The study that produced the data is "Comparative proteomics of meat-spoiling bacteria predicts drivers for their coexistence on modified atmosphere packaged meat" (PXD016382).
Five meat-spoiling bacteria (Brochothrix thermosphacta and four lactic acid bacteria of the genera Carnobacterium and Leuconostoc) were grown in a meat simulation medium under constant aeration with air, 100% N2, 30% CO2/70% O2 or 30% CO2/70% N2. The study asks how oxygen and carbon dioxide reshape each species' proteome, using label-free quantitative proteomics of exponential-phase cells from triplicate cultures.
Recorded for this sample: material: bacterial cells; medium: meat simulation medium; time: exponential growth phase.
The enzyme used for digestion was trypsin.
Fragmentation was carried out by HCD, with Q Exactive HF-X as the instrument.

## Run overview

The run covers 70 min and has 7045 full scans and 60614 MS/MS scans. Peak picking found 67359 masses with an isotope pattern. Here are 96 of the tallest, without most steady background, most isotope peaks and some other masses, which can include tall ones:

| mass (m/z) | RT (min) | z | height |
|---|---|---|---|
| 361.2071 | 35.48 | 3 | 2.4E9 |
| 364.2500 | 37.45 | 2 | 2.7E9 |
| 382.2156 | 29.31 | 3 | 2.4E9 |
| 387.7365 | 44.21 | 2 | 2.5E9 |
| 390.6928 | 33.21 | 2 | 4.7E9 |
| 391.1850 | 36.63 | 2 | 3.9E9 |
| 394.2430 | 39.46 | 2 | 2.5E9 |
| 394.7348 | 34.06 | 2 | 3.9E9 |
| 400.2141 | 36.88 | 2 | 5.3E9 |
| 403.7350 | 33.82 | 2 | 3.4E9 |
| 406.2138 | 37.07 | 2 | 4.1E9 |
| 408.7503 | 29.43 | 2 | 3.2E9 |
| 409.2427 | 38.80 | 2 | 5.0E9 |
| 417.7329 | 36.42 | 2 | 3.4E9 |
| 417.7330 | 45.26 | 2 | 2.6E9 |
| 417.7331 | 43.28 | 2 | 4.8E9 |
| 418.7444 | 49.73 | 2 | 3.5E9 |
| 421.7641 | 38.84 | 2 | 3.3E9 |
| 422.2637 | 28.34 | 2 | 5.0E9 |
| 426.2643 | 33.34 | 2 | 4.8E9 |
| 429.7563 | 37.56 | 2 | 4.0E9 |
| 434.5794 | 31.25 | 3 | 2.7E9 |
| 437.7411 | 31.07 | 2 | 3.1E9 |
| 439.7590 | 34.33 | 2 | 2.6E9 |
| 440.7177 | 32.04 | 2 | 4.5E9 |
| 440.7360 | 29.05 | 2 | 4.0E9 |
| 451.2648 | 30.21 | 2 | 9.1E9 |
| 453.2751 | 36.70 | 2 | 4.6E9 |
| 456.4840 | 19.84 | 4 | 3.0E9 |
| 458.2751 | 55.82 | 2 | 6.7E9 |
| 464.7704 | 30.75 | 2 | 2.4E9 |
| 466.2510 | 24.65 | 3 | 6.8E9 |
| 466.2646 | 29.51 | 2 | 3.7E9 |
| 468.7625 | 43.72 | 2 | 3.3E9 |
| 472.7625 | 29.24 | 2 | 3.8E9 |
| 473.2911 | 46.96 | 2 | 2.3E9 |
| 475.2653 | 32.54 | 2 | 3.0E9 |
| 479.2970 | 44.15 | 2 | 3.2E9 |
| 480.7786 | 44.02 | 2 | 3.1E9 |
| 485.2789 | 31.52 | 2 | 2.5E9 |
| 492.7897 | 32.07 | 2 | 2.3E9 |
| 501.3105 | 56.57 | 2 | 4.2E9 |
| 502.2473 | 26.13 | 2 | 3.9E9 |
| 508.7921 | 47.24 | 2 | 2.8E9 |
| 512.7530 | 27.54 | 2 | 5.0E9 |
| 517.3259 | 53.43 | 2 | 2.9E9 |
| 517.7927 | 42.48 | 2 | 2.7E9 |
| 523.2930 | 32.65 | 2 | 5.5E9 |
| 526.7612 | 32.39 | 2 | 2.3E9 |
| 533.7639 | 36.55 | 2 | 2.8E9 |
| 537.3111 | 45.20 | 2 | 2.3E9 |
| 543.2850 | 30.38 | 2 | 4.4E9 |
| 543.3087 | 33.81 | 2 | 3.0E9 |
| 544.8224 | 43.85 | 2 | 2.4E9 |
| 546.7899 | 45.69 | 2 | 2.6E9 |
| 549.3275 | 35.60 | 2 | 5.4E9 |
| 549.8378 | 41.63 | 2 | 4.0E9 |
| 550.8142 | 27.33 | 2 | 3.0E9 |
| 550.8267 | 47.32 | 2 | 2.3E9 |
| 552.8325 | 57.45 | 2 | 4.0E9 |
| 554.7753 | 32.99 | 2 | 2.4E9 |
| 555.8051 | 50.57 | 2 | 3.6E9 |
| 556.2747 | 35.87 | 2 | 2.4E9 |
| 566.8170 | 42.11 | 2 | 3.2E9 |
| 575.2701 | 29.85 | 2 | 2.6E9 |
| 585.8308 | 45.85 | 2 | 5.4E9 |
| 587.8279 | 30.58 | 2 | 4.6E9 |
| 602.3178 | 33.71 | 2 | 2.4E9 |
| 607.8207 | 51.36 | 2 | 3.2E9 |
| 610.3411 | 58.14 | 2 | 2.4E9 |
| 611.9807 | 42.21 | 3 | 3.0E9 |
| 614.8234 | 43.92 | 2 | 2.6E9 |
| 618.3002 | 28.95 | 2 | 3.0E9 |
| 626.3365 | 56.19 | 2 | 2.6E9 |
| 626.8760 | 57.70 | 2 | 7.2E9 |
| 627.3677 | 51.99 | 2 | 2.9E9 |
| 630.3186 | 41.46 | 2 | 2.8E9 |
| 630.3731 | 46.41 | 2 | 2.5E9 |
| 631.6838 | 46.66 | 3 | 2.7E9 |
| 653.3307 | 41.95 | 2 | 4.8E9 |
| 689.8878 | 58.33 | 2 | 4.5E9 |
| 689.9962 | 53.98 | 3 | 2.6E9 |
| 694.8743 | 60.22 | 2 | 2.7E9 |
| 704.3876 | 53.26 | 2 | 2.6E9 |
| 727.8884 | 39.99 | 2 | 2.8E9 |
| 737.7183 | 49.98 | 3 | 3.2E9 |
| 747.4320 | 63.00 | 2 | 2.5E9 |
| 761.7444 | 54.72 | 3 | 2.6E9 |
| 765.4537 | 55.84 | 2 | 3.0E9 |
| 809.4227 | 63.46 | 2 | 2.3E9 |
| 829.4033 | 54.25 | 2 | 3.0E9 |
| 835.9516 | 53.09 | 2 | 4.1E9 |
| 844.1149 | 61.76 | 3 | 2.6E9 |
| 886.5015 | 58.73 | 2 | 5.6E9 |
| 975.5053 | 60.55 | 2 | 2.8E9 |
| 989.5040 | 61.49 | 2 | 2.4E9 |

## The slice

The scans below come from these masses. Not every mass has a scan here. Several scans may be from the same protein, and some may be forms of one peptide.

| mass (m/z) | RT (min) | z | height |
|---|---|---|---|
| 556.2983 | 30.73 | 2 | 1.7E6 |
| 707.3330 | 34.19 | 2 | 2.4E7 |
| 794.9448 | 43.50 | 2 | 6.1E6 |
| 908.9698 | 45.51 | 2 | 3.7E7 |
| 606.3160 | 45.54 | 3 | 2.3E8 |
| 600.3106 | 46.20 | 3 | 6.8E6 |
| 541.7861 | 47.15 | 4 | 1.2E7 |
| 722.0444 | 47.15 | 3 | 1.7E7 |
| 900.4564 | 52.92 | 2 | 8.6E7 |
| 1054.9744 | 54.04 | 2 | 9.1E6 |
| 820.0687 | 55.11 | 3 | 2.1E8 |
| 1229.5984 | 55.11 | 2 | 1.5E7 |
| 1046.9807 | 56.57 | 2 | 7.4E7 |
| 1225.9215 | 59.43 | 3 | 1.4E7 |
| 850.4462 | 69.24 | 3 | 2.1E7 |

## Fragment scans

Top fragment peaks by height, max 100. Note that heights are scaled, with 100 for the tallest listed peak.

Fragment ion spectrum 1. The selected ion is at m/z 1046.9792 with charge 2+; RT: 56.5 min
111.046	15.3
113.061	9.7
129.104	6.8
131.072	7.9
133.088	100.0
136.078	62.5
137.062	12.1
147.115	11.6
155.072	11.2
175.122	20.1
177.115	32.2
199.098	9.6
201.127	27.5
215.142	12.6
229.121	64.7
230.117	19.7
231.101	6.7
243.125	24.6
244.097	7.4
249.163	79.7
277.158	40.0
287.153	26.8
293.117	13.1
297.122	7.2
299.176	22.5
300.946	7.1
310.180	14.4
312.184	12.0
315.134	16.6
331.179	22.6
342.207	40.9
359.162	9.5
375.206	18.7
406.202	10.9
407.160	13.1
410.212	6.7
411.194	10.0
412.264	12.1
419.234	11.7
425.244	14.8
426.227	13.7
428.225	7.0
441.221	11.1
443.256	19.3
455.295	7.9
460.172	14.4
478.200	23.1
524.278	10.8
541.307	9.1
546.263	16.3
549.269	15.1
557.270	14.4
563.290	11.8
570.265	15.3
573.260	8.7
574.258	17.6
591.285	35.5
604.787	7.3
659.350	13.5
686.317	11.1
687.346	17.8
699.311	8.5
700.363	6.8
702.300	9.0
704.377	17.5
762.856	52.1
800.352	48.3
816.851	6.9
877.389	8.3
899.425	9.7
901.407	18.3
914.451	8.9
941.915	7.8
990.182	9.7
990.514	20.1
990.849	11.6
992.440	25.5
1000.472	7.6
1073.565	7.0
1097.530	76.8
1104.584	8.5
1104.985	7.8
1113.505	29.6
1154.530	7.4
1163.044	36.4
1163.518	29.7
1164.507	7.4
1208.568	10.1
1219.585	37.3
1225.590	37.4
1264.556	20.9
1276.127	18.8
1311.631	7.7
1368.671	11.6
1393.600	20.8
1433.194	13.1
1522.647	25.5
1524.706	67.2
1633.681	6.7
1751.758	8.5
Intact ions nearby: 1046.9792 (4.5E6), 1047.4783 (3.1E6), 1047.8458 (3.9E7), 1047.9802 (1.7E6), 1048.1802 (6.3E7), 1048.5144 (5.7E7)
Best hit: DLLTQEETDFTTEEMYK
Probability correct: 99%
Protein: Sucrose phosphorylase (gtfA, A0A9Q3SZL5)
Fragment assignments: b2 229.121; immonium Y 136.078; y6 800.352; b3 342.207; a2 201.127; y12 1522.647; y10 1264.556; y11 1393.600; b4 443.256; y7 901.407; y4 570.265; b4-H2O 425.244; y2 310.180; y1 147.115; y3 441.221; int TQE 359.162; y5 699.311; y14 1751.758; y13-H2O++ 816.851; y1-H2O 129.104; b6 700.363; y13-NH3 1633.681

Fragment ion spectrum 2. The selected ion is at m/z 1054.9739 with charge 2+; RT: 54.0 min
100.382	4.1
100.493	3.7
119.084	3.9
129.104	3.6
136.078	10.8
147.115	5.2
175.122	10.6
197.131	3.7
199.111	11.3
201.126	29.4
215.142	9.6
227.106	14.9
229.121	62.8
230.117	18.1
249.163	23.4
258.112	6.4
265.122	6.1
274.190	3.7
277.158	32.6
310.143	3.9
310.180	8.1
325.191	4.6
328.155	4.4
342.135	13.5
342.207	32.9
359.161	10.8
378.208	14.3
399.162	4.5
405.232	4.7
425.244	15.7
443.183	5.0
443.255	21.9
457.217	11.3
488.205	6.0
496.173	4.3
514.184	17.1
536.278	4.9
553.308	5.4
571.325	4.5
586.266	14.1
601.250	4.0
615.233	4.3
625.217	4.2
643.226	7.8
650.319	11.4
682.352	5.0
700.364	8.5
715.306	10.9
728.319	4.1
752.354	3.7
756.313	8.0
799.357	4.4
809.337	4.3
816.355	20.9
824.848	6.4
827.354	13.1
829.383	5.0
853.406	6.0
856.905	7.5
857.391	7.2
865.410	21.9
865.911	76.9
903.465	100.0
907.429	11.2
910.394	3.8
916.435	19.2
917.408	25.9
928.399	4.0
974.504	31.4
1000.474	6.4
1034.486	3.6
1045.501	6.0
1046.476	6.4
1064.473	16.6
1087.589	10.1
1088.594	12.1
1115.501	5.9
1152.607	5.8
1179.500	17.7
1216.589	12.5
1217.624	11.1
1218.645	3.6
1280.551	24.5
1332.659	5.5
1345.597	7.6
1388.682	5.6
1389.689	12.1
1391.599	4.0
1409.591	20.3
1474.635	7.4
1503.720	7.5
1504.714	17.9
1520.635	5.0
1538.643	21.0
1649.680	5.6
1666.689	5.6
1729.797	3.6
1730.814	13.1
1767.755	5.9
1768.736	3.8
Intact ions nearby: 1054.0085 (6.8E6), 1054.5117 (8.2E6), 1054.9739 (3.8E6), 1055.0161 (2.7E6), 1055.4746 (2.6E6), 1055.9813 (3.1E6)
Compared with scan 1, the neutral mass is about 15.99 Da heavier. The peaks in common include that scan's b2, b3, b4, b6, y1 and y2. Shifted by that mass: scan 1's y3 to 457.217, y4 to 586.266, y5 to 715.306, y6 to 816.355, y7 to 917.408.
Best hit: DLLTQEETDFTTEEM[Oxidation]YK
Probability correct: 99%
Protein: Sucrose phosphorylase (gtfA, A0A9Q3SZL5)
Fragment assignments: b2 229.121; b3 342.207; a2 201.126; y7 917.408; y10 1280.551; b4 443.255; y12 1538.643; y6 816.355; y11 1409.591; y9 1179.500; y8 1064.473; b4-H2O 425.244; y4 586.266; y3 457.217; y5 715.306; int TQE 359.161; immonium Y 136.078; b6 700.364; y2 310.180; y11-CH4SO 1345.597; y12-CH4SO 1474.635; p-NH3++ 1046.476; y8-CH4SO 1000.474; y13-H2O++ 824.848; int TQEE 488.205; y7-CH4SO 853.406; y9-CH4SO 1115.501; y14 1767.755; y13 1666.689; y13-NH3 1649.680; b5-H2O 553.308; y1 147.115; b6-H2O 682.352; y12-H2O 1520.635; y11-H2O 1391.599; y6-CH4SO 752.354; y1-H2O 129.104

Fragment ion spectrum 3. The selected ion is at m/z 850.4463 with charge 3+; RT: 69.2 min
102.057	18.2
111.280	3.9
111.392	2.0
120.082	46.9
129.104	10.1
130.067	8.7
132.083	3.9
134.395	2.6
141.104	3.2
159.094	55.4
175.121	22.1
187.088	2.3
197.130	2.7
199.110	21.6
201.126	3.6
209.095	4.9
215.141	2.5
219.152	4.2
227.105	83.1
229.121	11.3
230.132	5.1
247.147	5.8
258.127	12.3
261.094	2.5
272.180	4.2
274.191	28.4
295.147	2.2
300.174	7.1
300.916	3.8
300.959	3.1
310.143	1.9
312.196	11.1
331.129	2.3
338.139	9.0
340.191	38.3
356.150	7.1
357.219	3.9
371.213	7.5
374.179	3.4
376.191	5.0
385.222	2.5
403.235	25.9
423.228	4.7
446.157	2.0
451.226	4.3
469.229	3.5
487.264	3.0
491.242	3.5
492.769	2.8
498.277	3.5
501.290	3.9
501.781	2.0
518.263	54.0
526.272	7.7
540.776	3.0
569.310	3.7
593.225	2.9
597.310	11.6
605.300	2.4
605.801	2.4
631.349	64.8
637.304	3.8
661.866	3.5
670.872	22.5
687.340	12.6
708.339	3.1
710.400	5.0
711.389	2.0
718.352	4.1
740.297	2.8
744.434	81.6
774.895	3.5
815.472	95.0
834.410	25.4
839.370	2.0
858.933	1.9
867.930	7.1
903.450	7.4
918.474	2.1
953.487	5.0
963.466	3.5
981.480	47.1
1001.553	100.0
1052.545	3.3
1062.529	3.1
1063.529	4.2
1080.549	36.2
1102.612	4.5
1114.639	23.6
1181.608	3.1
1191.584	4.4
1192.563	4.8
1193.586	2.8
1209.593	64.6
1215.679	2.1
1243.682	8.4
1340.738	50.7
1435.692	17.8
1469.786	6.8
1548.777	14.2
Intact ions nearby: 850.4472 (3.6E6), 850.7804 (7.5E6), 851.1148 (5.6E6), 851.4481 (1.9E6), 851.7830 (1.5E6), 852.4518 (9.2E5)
Best hit: KLDTNDFFVEPEIWAILDEVR
Probability correct: 99%
Protein: Sucrose phosphorylase (gtfA, A0A9Q3SZL5)
Fragment assignments: y8 1001.553; y7 815.472; int EP 227.105; y6 744.434; y5 631.349; b10 1209.593; immonium W 159.094; y4 518.263; y11 1340.738; b8 981.480; immonium F 120.082; b3-NH3 340.191; b9 1080.549; y2 274.191; y3 403.235; b7 834.410; y9 1114.639; y11++ 670.872; y1 175.121; int EP-CO 199.110; immonium E 102.057; b12 1435.692; b13 1548.777; b6 687.340; int WA 258.127; int PEIWA 597.310; int LD 229.121; int EPE-H2O 338.139; y10 1243.682; int PEIW 526.272; int IWA 371.213; b15++ 903.450; int IW 300.174; b14++ 867.930; int EPE 356.150; y12 1469.786; int FV 247.147; int WA-CO 230.132; int FVE 376.191; a8 953.487; int PEIWAI 710.400; int EP-H2O 209.095; b10-NH3 1192.563; b10-H2O 1191.584; b9-NH3 1063.529; int FV-CO 219.152; int IW-CO 272.180; b12++ 718.352; b3 357.219; int LD-CO 201.126; b8++ 491.242; b8-H2O 963.466; b13++ 774.895; y11-H2O++ 661.866; b9-H2O 1062.529; b9++ 540.776; y8-NH3++ 492.769; y3-H2O 385.222; b10++ isotope 605.801; b10++ 605.300; int DTN 331.129; int FF 295.147; int DTND 446.157; b14-H2O++ 858.933

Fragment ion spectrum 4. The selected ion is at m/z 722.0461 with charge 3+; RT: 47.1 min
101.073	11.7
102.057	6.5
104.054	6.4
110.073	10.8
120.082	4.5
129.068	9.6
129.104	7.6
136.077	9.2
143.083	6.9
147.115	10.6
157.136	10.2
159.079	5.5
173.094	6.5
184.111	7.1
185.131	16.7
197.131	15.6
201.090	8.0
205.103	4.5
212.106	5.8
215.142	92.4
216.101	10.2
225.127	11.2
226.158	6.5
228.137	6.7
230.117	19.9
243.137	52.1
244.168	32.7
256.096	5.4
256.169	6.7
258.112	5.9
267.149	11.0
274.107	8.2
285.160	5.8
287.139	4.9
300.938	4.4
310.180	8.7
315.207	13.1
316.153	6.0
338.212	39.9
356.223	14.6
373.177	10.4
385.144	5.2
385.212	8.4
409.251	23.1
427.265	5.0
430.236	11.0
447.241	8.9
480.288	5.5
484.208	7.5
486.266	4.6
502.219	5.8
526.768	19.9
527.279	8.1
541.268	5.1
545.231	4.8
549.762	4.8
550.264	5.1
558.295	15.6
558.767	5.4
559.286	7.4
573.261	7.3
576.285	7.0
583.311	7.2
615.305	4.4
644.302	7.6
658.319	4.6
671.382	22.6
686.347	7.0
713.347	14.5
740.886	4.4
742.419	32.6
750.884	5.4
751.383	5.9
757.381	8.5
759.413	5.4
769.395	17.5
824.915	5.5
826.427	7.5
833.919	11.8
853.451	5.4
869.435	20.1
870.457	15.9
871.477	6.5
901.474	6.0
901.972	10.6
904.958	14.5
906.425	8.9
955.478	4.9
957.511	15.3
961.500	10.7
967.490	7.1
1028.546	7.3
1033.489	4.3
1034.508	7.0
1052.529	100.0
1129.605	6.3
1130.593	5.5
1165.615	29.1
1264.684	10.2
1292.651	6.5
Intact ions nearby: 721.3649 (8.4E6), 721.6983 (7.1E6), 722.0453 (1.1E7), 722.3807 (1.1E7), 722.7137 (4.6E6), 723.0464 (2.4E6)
Best hit: EILAAEGSEVLPEIHEHYK
Probability correct: 99%
Protein: Sucrose phosphorylase (gtfA, A0A9Q3SZL5)
Fragment assignments: y8 1052.529; a2 215.142; b2 243.137; b3-H2O 338.212; y9 1165.615; b4-H2O 409.251; y15++ 869.435; y8++ 526.768; y13++ 769.395; int LA 185.131; b3 356.223; y16++ 904.958; y5 713.347; y14++ 833.919; b2-H2O 225.127; immonium H 110.073; y17++ 961.500; y1 147.115; int GSEV 373.177; int LA-CO 157.136; y10 1264.684; immonium Y 136.077; y3 447.241; y2 310.180; int LAAE 385.212; int EGS 274.107; int AE 201.090; y1-H2O 129.104; y6 826.427; y9++ 583.311; y4 576.285; int AA 143.083; int LAA 256.169; int AE-CO 173.094; a1 102.057; int SEV 316.153; int AEG 258.112; b5-H2O 480.288; y14-H2O++ 824.915; int EGS-H2O 256.096; b4 427.265; y7 955.478; y12++ 740.886
Apparently also in the isolation window: AGTMTTVHAYTASQALQDAPK, charge 3, m/z 721.37; its peaks: b2 129.068; b3 230.117; y2 244.168; y3 315.207; y4 430.236; y5 558.295; y6 671.382; y7 742.419; y9 957.511; y10 1028.546; b10 1033.489; y11 1129.605

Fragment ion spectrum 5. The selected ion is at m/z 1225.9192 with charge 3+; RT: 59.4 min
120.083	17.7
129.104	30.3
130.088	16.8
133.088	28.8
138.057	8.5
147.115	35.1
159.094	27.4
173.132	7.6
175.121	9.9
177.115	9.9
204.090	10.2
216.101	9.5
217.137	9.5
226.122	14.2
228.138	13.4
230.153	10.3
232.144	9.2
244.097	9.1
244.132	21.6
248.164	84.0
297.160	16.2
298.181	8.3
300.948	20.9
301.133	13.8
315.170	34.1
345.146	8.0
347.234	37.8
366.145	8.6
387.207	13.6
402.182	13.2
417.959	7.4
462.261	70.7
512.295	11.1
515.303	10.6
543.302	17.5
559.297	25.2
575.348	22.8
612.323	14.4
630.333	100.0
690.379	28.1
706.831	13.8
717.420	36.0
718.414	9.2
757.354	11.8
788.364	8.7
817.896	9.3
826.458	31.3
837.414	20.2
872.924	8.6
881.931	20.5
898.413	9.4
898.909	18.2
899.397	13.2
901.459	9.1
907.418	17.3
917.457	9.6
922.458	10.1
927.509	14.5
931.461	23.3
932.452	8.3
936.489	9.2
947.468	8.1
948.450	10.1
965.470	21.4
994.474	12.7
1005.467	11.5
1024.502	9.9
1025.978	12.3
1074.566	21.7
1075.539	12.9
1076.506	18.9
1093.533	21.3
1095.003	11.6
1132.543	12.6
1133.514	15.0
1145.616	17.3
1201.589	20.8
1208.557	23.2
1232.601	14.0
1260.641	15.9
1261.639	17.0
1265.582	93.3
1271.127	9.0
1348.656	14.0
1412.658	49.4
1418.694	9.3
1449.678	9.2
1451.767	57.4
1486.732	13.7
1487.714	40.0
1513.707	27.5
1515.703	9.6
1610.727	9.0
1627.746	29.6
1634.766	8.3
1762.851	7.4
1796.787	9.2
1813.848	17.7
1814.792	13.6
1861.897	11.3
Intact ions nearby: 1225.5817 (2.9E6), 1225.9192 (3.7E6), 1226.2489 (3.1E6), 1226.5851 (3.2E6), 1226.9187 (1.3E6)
Best hit: DKAPFAPVTFADGTTDQVWNTFGDQQM[Oxidation]DLDVTK isolated at M+1
Probability correct: 99%
Protein: Sucrose phosphorylase (gtfA, A0A9Q3SZL5)
Fragment assignments: b6 630.333; y11 1265.582; y2 248.164; y4 462.261; y12 1412.658; y3 347.234; y1 147.115; b3 315.170; b8 826.458; y1-H2O 129.104; y14 1627.746; y6 690.379; y13 1513.707; immonium W 159.094; b5 559.297; b18++ 931.461; y10 1208.557; y5 575.348; b10 1074.566; b2 244.132; y8 965.470; y9 1093.533; y11-CH4SO 1201.589; b17++ 881.931; y7 837.414; y9-NH3 1076.506; y15-NH3++ 898.909; immonium F 120.083; y15 1813.848; b11 1145.616; y15++ 907.418; b12 isotope 1261.639; y1-NH3 130.088; b3-H2O 297.160; b12 1260.641; b9 927.509; b6-H2O 612.323; b2-H2O 226.122; y12-CH4SO 1348.656; int WN 301.133; y12++ 706.831; int APFA 387.207; int QV 228.138; int WNT 402.182; y13++ 757.354; int PFAPV 512.295; y2-H2O 230.153; y8-NH3 948.450; b18-H2O++ 922.458; b19++ 1024.502; int NT 216.101; y15-H2O++ 898.413; b16++ 817.896; y15-NH3 1796.787; int DQ 244.097; y14-NH3 1610.727; b17-H2O++ 872.924; int PVT 298.181; y8-H2O 947.468; int TDQ 345.146; b17 1762.851

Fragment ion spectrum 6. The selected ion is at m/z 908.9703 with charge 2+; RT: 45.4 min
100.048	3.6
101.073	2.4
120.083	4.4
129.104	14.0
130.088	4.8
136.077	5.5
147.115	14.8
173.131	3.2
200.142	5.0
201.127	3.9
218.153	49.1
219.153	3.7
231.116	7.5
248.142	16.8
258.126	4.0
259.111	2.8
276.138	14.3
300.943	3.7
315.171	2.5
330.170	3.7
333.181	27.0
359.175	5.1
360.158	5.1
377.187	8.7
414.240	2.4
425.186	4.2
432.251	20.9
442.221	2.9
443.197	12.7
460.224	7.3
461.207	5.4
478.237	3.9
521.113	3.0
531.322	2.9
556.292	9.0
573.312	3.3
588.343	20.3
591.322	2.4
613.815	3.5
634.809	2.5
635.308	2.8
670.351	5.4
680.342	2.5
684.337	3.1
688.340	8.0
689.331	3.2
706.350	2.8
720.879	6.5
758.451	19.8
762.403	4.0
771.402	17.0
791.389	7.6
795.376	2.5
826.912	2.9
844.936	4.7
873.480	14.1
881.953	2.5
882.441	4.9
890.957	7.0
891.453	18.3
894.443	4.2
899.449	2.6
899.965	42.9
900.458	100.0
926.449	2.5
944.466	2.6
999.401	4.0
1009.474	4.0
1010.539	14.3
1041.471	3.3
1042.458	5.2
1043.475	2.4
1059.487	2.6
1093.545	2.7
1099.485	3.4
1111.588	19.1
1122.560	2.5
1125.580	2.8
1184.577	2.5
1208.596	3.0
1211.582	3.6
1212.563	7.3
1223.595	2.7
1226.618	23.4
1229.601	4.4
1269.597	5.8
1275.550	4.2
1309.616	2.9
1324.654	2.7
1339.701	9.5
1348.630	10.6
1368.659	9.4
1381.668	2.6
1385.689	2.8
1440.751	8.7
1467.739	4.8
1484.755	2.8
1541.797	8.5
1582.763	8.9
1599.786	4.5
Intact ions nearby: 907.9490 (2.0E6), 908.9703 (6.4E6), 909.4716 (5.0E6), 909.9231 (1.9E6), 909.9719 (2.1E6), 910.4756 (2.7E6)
Best hit: QFTTLDTHDGIGVVDAK
Probability correct: 99%
Protein: Sucrose phosphorylase (gtfA, A0A9Q3SZL5)
Fragment assignments: p-NH3++ 900.458; y2 218.153; p-H2O++ 899.965; y3 333.181; y12 1226.618; y4 432.251; y6 588.343; y8 758.451; y11 1111.588; y15++ 771.402; a2 248.142; y1 147.115; b2 276.138; y10 1010.539; y9 873.480; y1-H2O 129.104; y13 1339.701; b13-NH3 1368.659; y11++ 556.292; b15-NH3 1582.763; y14 1440.751; b3 377.187; y15 1541.797; b6-H2O 688.340; b15-H2O++ 791.389; b11-NH3 1212.563; b4-H2O 460.224; y14++ 720.879; b12-NH3 1269.597; b4-NH3 461.207; y13++ 670.351; b9-NH3 1042.458; b3-NH3 360.158; b3-H2O 359.175; y2-H2O 200.142; b14-NH3 1467.739; y1-NH3 130.088; y16++ 844.936; b15 1599.786; b11 1229.601; immonium F 120.083; b2-H2O 258.126; y15-H2O++ 762.403; y2-NH3 201.127; b4 478.237; int TLD 330.170; b11-H2O 1211.582; y12++ 613.815; b10-NH3 1099.485; b5-H2O 573.312; b9-H2O 1041.471; b13-H2O++ 684.337; y12-H2O 1208.596; b16-H2O++ 826.912; y5 531.322; b14 1484.755; b6 706.350; b12-H2O++ isotope 635.308; b13 1385.689; b2-NH3 259.111; b9 1059.487; b8 944.466; b12-H2O++ 634.809; b8-H2O 926.449; y3-H2O 315.171; a1 101.073; b5 591.322; y4-H2O 414.240

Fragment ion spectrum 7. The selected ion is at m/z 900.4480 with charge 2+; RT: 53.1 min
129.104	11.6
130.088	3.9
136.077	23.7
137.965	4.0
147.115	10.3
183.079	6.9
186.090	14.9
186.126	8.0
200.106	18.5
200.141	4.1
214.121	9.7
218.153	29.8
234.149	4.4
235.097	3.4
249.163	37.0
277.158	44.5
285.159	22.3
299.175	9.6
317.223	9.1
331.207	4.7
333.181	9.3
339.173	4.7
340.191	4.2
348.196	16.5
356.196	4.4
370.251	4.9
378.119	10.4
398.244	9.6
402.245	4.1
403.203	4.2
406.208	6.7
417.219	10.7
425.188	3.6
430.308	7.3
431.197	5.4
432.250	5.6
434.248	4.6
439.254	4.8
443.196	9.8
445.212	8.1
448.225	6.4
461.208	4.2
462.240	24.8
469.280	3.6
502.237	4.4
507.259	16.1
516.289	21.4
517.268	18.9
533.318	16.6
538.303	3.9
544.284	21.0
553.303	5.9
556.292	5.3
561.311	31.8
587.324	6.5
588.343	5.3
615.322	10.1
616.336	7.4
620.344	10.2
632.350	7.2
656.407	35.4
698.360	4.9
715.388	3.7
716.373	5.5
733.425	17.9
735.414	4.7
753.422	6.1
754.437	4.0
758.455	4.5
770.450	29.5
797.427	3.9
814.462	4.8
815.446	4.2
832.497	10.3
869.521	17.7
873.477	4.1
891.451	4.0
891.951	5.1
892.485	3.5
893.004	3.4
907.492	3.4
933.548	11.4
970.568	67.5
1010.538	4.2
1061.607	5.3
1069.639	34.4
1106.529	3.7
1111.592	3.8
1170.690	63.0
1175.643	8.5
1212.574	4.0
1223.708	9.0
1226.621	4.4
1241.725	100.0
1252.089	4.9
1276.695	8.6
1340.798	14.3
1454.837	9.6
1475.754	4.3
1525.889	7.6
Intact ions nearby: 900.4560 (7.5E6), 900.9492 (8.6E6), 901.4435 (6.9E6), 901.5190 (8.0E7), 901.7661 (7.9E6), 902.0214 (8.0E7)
Against scan 6, this peptide measures about 17.04 Da lighter. The peaks in common include scan 6's y4, y6, y8, y9, y10, y11, y11++ and y12. Shifted by that mass: scan 6's b11 to 1212.574.
Best hit: [Gln->pyro-Glu]-QFTTLDTHDGIGVVDAK
Probability correct: 90%
Protein: Sucrose phosphorylase (gtfA, A0A9Q3SZL5)
Fragment assignments: y2 218.153; y1-H2O 129.104; y1 147.115; b4-H2O 443.196; y3 333.181; y4 432.250; y6 588.343; y11++ 556.292; p-NH3++ 891.951; y8 758.455; y12 1226.621; b4 461.208; y10 1010.538; y9 873.477; y2-H2O 200.141; p-H2O++ 891.451; b11 1212.574; y1-NH3 130.088; y11 1111.592

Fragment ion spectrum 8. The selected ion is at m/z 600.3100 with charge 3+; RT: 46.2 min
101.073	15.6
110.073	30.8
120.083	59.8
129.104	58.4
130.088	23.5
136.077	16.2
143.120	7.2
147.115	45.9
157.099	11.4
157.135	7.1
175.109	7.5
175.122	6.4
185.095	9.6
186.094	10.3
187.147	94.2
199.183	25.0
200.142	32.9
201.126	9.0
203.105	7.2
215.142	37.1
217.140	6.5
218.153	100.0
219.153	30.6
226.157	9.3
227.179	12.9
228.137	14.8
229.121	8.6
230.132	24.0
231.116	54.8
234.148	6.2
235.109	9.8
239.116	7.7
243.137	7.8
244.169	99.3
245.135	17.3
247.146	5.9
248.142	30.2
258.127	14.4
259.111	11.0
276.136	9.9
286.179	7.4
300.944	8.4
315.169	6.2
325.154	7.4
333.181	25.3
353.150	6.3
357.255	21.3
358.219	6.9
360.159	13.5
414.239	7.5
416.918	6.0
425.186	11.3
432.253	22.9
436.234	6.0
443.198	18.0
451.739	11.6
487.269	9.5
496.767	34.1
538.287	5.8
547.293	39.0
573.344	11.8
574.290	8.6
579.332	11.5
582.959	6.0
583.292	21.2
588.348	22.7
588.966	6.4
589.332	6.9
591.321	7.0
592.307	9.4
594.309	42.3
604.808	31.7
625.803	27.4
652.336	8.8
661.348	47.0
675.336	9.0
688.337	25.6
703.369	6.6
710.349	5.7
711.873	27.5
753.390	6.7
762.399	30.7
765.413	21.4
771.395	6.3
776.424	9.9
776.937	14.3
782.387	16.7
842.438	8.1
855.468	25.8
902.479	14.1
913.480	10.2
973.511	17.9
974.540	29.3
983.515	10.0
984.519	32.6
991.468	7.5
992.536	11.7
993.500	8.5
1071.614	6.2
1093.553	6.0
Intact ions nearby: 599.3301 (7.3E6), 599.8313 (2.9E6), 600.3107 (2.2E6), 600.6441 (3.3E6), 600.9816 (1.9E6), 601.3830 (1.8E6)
Against scan 6, the neutral mass is about 18.02 Da lighter. The peaks in common include scan 6's b2, b5, y1, y2, y3, y4 and y6. Moved by the same mass, divided by the ion's charge: that scan's y9 to 855.468, y10 to 992.536, y11++ to 547.293, y12++ to 604.808, y13++ to 661.348.
Best hit: QFTTLDTHD[Dehydrated]GIGVVDAK
Probability correct: 85%
Protein: Sucrose phosphorylase (gtfA, A0A9Q3SZL5)
Fragment assignments: y2 218.153; int TL-CO 187.147; immonium F 120.083; y1-H2O 129.104; y13++ 661.348; y1 147.115; p-H2O+++ 594.309; y11++ 547.293; int TL 215.142; y10++ 496.767; y2-H2O 200.142; y12++ 604.808; immonium H 110.073; y15++ 762.399; a2 248.142; y14++ 711.873; b12-H2O++ 625.803; y9 855.468; b6-H2O 688.337; y3 333.181; y1-NH3 130.088; y4 432.253; y6 588.348; b15-H2O++ 782.387; a1 101.073; int GIG 228.137; b2-H2O 258.127; b3-NH3 360.159; y10 992.536; int GV 157.099; b2-NH3 259.111; b2 276.136; int TT-H2O 185.095; b13-H2O++ 675.336; y2-NH3 201.126; int LD 229.121; b5-NH3 574.290; int TH 239.116; int TT-CO 175.109; y4-H2O 414.239; int D[Dehydrated]GIG 325.154; int TT 203.105; b5 591.321; y15-H2O++ 753.390; y3-H2O 315.169; y11-H2O++ 538.287

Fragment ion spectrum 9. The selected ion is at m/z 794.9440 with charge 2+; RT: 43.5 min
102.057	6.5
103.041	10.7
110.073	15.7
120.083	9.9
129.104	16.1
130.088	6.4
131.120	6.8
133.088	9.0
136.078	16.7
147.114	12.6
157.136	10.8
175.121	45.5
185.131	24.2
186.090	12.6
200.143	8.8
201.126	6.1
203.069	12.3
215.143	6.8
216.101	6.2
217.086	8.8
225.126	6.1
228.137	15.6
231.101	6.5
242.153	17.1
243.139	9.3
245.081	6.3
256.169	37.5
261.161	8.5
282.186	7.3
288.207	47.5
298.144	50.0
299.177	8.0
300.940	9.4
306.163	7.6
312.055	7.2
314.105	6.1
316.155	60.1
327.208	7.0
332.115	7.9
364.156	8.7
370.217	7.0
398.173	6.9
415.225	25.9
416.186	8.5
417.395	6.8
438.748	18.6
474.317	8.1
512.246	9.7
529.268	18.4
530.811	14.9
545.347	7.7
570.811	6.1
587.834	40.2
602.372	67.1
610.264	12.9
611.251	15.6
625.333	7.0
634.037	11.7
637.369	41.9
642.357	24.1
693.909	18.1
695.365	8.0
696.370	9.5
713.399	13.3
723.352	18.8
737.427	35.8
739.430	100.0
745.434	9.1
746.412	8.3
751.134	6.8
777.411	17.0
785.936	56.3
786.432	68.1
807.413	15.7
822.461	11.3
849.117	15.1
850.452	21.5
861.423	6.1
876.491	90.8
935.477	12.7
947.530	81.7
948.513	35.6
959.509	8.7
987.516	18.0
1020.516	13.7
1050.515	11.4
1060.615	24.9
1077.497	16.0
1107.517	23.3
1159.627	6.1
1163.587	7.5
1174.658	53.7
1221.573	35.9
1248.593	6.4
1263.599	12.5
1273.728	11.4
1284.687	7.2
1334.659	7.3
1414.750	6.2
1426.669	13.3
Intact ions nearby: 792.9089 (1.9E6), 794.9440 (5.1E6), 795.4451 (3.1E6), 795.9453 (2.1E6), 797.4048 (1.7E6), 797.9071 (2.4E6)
Best hit: DSLVNLAHHGASVIR
Probability correct: 99%
Protein: Sucrose phosphorylase (gtfA, A0A9Q3SZL5)
Fragment assignments: y7 739.430; y8 876.491; y9 947.530; p-NH3++ 786.432; y6 602.372; b3 316.155; p-H2O++ 785.936; y11 1174.658; b3-H2O 298.144; y2 288.207; y1 175.121; y12++ 637.369; y11++ 587.834; y14++ 737.427; b4 415.225; y10 1060.615; int LA 185.131; b6 642.357; b8 850.452; y8++ 438.748; b5 529.268; y13++ 693.909; b9 987.516; immonium H 110.073; int NL 228.137; y10++ 530.811; b7 713.399; b2 203.069; y12 1273.728; a8 822.461; int LA-CO 157.136; b5-NH3 512.246; b7-NH3 696.370; int NL-CO 200.143; int NLA 299.177; y5 545.347; y7++ 370.217; b6-NH3 625.333; int LVN 327.208; int GAS 216.101; b14 1414.750; int SL 201.126

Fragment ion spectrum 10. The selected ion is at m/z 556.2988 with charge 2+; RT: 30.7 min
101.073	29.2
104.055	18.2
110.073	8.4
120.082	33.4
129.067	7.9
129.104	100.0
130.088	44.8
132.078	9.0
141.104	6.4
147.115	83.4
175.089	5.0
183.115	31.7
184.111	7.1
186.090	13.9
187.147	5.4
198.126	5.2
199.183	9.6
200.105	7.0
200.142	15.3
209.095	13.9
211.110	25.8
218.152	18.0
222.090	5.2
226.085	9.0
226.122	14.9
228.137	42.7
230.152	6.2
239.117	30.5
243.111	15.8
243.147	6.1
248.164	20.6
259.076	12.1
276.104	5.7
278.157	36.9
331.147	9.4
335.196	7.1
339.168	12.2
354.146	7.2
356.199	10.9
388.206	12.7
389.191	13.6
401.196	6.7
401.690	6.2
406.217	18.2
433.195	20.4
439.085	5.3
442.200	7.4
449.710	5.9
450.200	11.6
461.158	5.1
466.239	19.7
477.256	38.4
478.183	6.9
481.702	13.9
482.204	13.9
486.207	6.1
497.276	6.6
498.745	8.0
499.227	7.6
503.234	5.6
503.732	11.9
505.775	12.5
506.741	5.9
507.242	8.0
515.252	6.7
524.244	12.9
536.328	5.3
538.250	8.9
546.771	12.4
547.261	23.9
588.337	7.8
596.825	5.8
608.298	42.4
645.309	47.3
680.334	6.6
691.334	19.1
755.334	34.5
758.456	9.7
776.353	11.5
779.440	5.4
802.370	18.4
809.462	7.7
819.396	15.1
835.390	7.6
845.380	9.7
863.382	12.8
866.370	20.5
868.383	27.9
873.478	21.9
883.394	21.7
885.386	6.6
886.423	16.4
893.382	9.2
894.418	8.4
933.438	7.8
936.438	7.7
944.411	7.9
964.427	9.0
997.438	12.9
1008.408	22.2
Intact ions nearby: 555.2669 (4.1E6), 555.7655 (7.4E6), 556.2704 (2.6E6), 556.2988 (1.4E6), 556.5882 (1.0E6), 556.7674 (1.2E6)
Against scan 6, the neutral mass is about 705.34 Da lighter. Recurring here: that scan's y1, y2, y6, y8 and y9. Moved by the same mass: that scan's b8 to 239.117 (b2 here), b9 to 354.146 (b3 here), b13 to 680.334 (b7 here).
Best hit: THDGIGVVDAK
Probability correct: 99%
Protein: Sucrose phosphorylase (gtfA, A0A9Q3SZL5)
Fragment assignments: y1-H2O 129.104; y1 147.115; y1-NH3 130.088; b2 239.117; y9 873.478; y2 218.152; y2-H2O 200.142; b5 524.244; y10++ 505.775; y8 758.456; immonium H 110.073; y6 588.337; b3 354.146; b7 680.334

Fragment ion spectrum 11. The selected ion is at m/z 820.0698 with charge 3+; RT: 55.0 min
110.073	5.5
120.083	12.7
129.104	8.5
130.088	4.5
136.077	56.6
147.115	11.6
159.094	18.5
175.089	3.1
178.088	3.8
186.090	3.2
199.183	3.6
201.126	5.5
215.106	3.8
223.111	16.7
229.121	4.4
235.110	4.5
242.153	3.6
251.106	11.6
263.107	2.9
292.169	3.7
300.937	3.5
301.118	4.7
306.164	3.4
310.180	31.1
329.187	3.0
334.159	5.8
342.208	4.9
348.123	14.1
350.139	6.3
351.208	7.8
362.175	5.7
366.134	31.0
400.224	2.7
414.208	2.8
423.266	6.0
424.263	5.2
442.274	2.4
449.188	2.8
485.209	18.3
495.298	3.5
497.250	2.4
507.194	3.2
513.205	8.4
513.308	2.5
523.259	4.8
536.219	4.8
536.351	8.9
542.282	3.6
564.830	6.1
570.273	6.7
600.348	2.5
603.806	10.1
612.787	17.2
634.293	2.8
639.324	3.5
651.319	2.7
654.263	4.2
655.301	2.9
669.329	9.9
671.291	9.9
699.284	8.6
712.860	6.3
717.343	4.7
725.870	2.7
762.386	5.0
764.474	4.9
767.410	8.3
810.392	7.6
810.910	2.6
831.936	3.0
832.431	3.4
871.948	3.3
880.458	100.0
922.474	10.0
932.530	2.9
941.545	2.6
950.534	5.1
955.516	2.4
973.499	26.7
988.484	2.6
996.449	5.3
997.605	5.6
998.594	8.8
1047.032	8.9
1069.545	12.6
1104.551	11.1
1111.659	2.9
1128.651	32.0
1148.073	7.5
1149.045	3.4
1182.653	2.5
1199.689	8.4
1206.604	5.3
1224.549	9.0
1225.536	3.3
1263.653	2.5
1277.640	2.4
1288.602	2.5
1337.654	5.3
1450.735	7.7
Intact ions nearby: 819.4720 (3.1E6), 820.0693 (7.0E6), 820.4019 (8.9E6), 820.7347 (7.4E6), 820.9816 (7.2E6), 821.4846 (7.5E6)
Best hit: YSDFWPENRPTDADIDLIYK
Probability correct: 99%
Protein: Sucrose phosphorylase (gtfA, A0A9Q3SZL5)
Fragment assignments: y15++ 880.458; immonium Y 136.077; y2 310.180; b3 366.134; y16++ 973.499; immonium W 159.094; a4 485.209; a2 223.111; b3-H2O 348.123; immonium F 120.083; y1 147.115; b2 251.106; y18++ 1104.551; a5 671.291; y17++ 1047.032; y4 536.351; b5 699.284; y1-H2O 129.104; b4 513.205; y13++ 767.410; y19++ 1148.073; int SDF 350.139; y3 423.266; int FW 334.159; int DI-CO 201.126; y8 950.534; int IDL 342.208; int SDFW 536.219; y1-NH3 130.088; int DF-CO 235.110; int DI 229.121; y2-H2O 292.169; int FW-CO 306.164; y14++ isotope 832.431; y15-NH3++ 871.948; y14++ 831.936; int DF 263.107; int DFW 449.188; y11 1263.653; int PENR 497.250
Apparently also in the isolation window: ASLGLAPVTLNASLSAR, charge 2, m/z 820.98; its peaks: b4 329.187; b5 442.274; b6 513.308; y9 932.530; y11 1128.651; y12 1199.689

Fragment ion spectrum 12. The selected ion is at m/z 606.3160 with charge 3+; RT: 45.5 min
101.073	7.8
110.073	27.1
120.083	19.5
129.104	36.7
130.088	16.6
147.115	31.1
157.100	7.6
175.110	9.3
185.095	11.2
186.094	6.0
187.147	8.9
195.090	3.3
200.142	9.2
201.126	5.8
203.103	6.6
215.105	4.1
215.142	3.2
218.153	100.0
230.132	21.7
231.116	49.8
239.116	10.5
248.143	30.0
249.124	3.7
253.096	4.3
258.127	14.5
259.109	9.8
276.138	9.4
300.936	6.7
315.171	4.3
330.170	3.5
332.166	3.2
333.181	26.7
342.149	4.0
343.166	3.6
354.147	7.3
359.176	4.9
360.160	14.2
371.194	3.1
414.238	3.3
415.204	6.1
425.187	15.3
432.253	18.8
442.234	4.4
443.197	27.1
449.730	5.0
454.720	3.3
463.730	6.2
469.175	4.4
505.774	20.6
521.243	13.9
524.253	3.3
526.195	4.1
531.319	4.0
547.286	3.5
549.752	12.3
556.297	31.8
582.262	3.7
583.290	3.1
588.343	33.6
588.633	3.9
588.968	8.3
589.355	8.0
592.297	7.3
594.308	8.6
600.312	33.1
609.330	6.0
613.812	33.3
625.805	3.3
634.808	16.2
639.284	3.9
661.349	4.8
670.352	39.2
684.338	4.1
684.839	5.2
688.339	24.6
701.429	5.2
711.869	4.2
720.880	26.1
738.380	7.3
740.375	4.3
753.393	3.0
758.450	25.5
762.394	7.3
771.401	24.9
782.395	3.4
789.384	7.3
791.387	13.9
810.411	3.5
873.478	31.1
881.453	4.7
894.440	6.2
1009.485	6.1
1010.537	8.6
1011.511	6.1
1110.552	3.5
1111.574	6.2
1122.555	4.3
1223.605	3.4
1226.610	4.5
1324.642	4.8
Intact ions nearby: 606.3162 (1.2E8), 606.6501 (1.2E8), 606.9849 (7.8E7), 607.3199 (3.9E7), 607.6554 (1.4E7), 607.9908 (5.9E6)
Same neutral mass as scan 6, at another charge and at about the same time. The peaks in common include that scan's y9, y10, y11++, y12, y12++, y13++, y14++ and y15++.
Best hit: QFTTLDTHDGIGVVDAK
Probability correct: 99%
Protein: Sucrose phosphorylase (gtfA, A0A9Q3SZL5)
Fragment assignments: y2 218.153; int FT-H2O 231.116; y13++ 670.352; y1-H2O 129.104; y6 588.343; y12++ 613.812; p-H2O+++ 600.312; y11++ 556.297; y1 147.115; y9 873.478; a2 248.143; immonium H 110.073; y3 333.181; y14++ 720.880; y8 758.450; y15++ 771.401; b6-H2O 688.339; y10++ 505.774; immonium F 120.083; y4 432.253; y1-NH3 130.088; b12-H2O++ 634.808; b2-H2O 258.127; b3-NH3 360.160; b15-H2O++ 791.387; b9-H2O++ 521.243; b10-H2O++ 549.752; int TH 239.116; b2-NH3 259.109; b2 276.138; y2-H2O 200.142; int TL-CO 187.147; y10 1010.537; a1 101.073; int GV 157.100; y15-H2O++ 762.394; int DTH 354.147; b7-H2O 789.384; b8-H2O++ 463.730; y2-NH3 201.126; b13-NH3++ 684.839; y7 701.429; b3-H2O 359.176; y13-H2O++ 661.349; y12 1226.610; int DTHD 469.175; int HD 253.096; y3-H2O 315.171; y14-H2O++ 711.869; int VD 215.105; b13-H2O++ 684.338; y5 531.319; int FT 249.124; int DGIG 343.166; y11-H2O++ 547.286; int TLD 330.170; y4-H2O 414.238; int TL 215.142; int GVVD 371.194
Apparently also in the isolation window: LSHISTGGGASLEYLEGK, charge 3, m/z 606.99; its peaks: y5 609.330; y6 738.380; b8 753.393; b10 881.453

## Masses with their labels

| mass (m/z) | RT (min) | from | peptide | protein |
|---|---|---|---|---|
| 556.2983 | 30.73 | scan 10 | THDGIGVVDAK | gtfA |
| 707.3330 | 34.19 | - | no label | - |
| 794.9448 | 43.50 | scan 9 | DSLVNLAHHGASVIR | gtfA |
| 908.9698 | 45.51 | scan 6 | QFTTLDTHDGIGVVDAK | gtfA |
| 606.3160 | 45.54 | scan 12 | QFTTLDTHDGIGVVDAK | gtfA |
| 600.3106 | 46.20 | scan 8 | QFTTLDTHD[Dehydrated]GIGVVDAK | gtfA |
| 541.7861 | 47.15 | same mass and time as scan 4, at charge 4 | EILAAEGSEVLPEIHEHYK | gtfA |
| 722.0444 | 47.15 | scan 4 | EILAAEGSEVLPEIHEHYK | gtfA |
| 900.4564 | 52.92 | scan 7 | [Gln->pyro-Glu]-QFTTLDTHDGIGVVDAK | gtfA |
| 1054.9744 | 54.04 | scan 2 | DLLTQEETDFTTEEM[Oxidation]YK | gtfA |
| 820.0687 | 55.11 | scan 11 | YSDFWPENRPTDADIDLIYK | gtfA |
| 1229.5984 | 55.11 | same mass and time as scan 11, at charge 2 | YSDFWPENRPTDADIDLIYK | gtfA |
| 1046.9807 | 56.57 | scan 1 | DLLTQEETDFTTEEMYK | gtfA |
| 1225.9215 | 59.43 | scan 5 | DKAPFAPVTFADGTTDQVWNTFGDQQM[Oxidation]DLDVTK isolated at M+1 | gtfA |
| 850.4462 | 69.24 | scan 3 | KLDTNDFFVEPEIWAILDEVR | gtfA |

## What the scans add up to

- Scans 1, 2, 3, 4, 5, 6, 7, 8, 9, 10, 11 and 12: 8 peptides of Sucrose phosphorylase (gtfA, A0A9Q3SZL5). These scans cover residues 115-134, 137-169, 178-192, 202-241 and 285-318 of its 483 residues.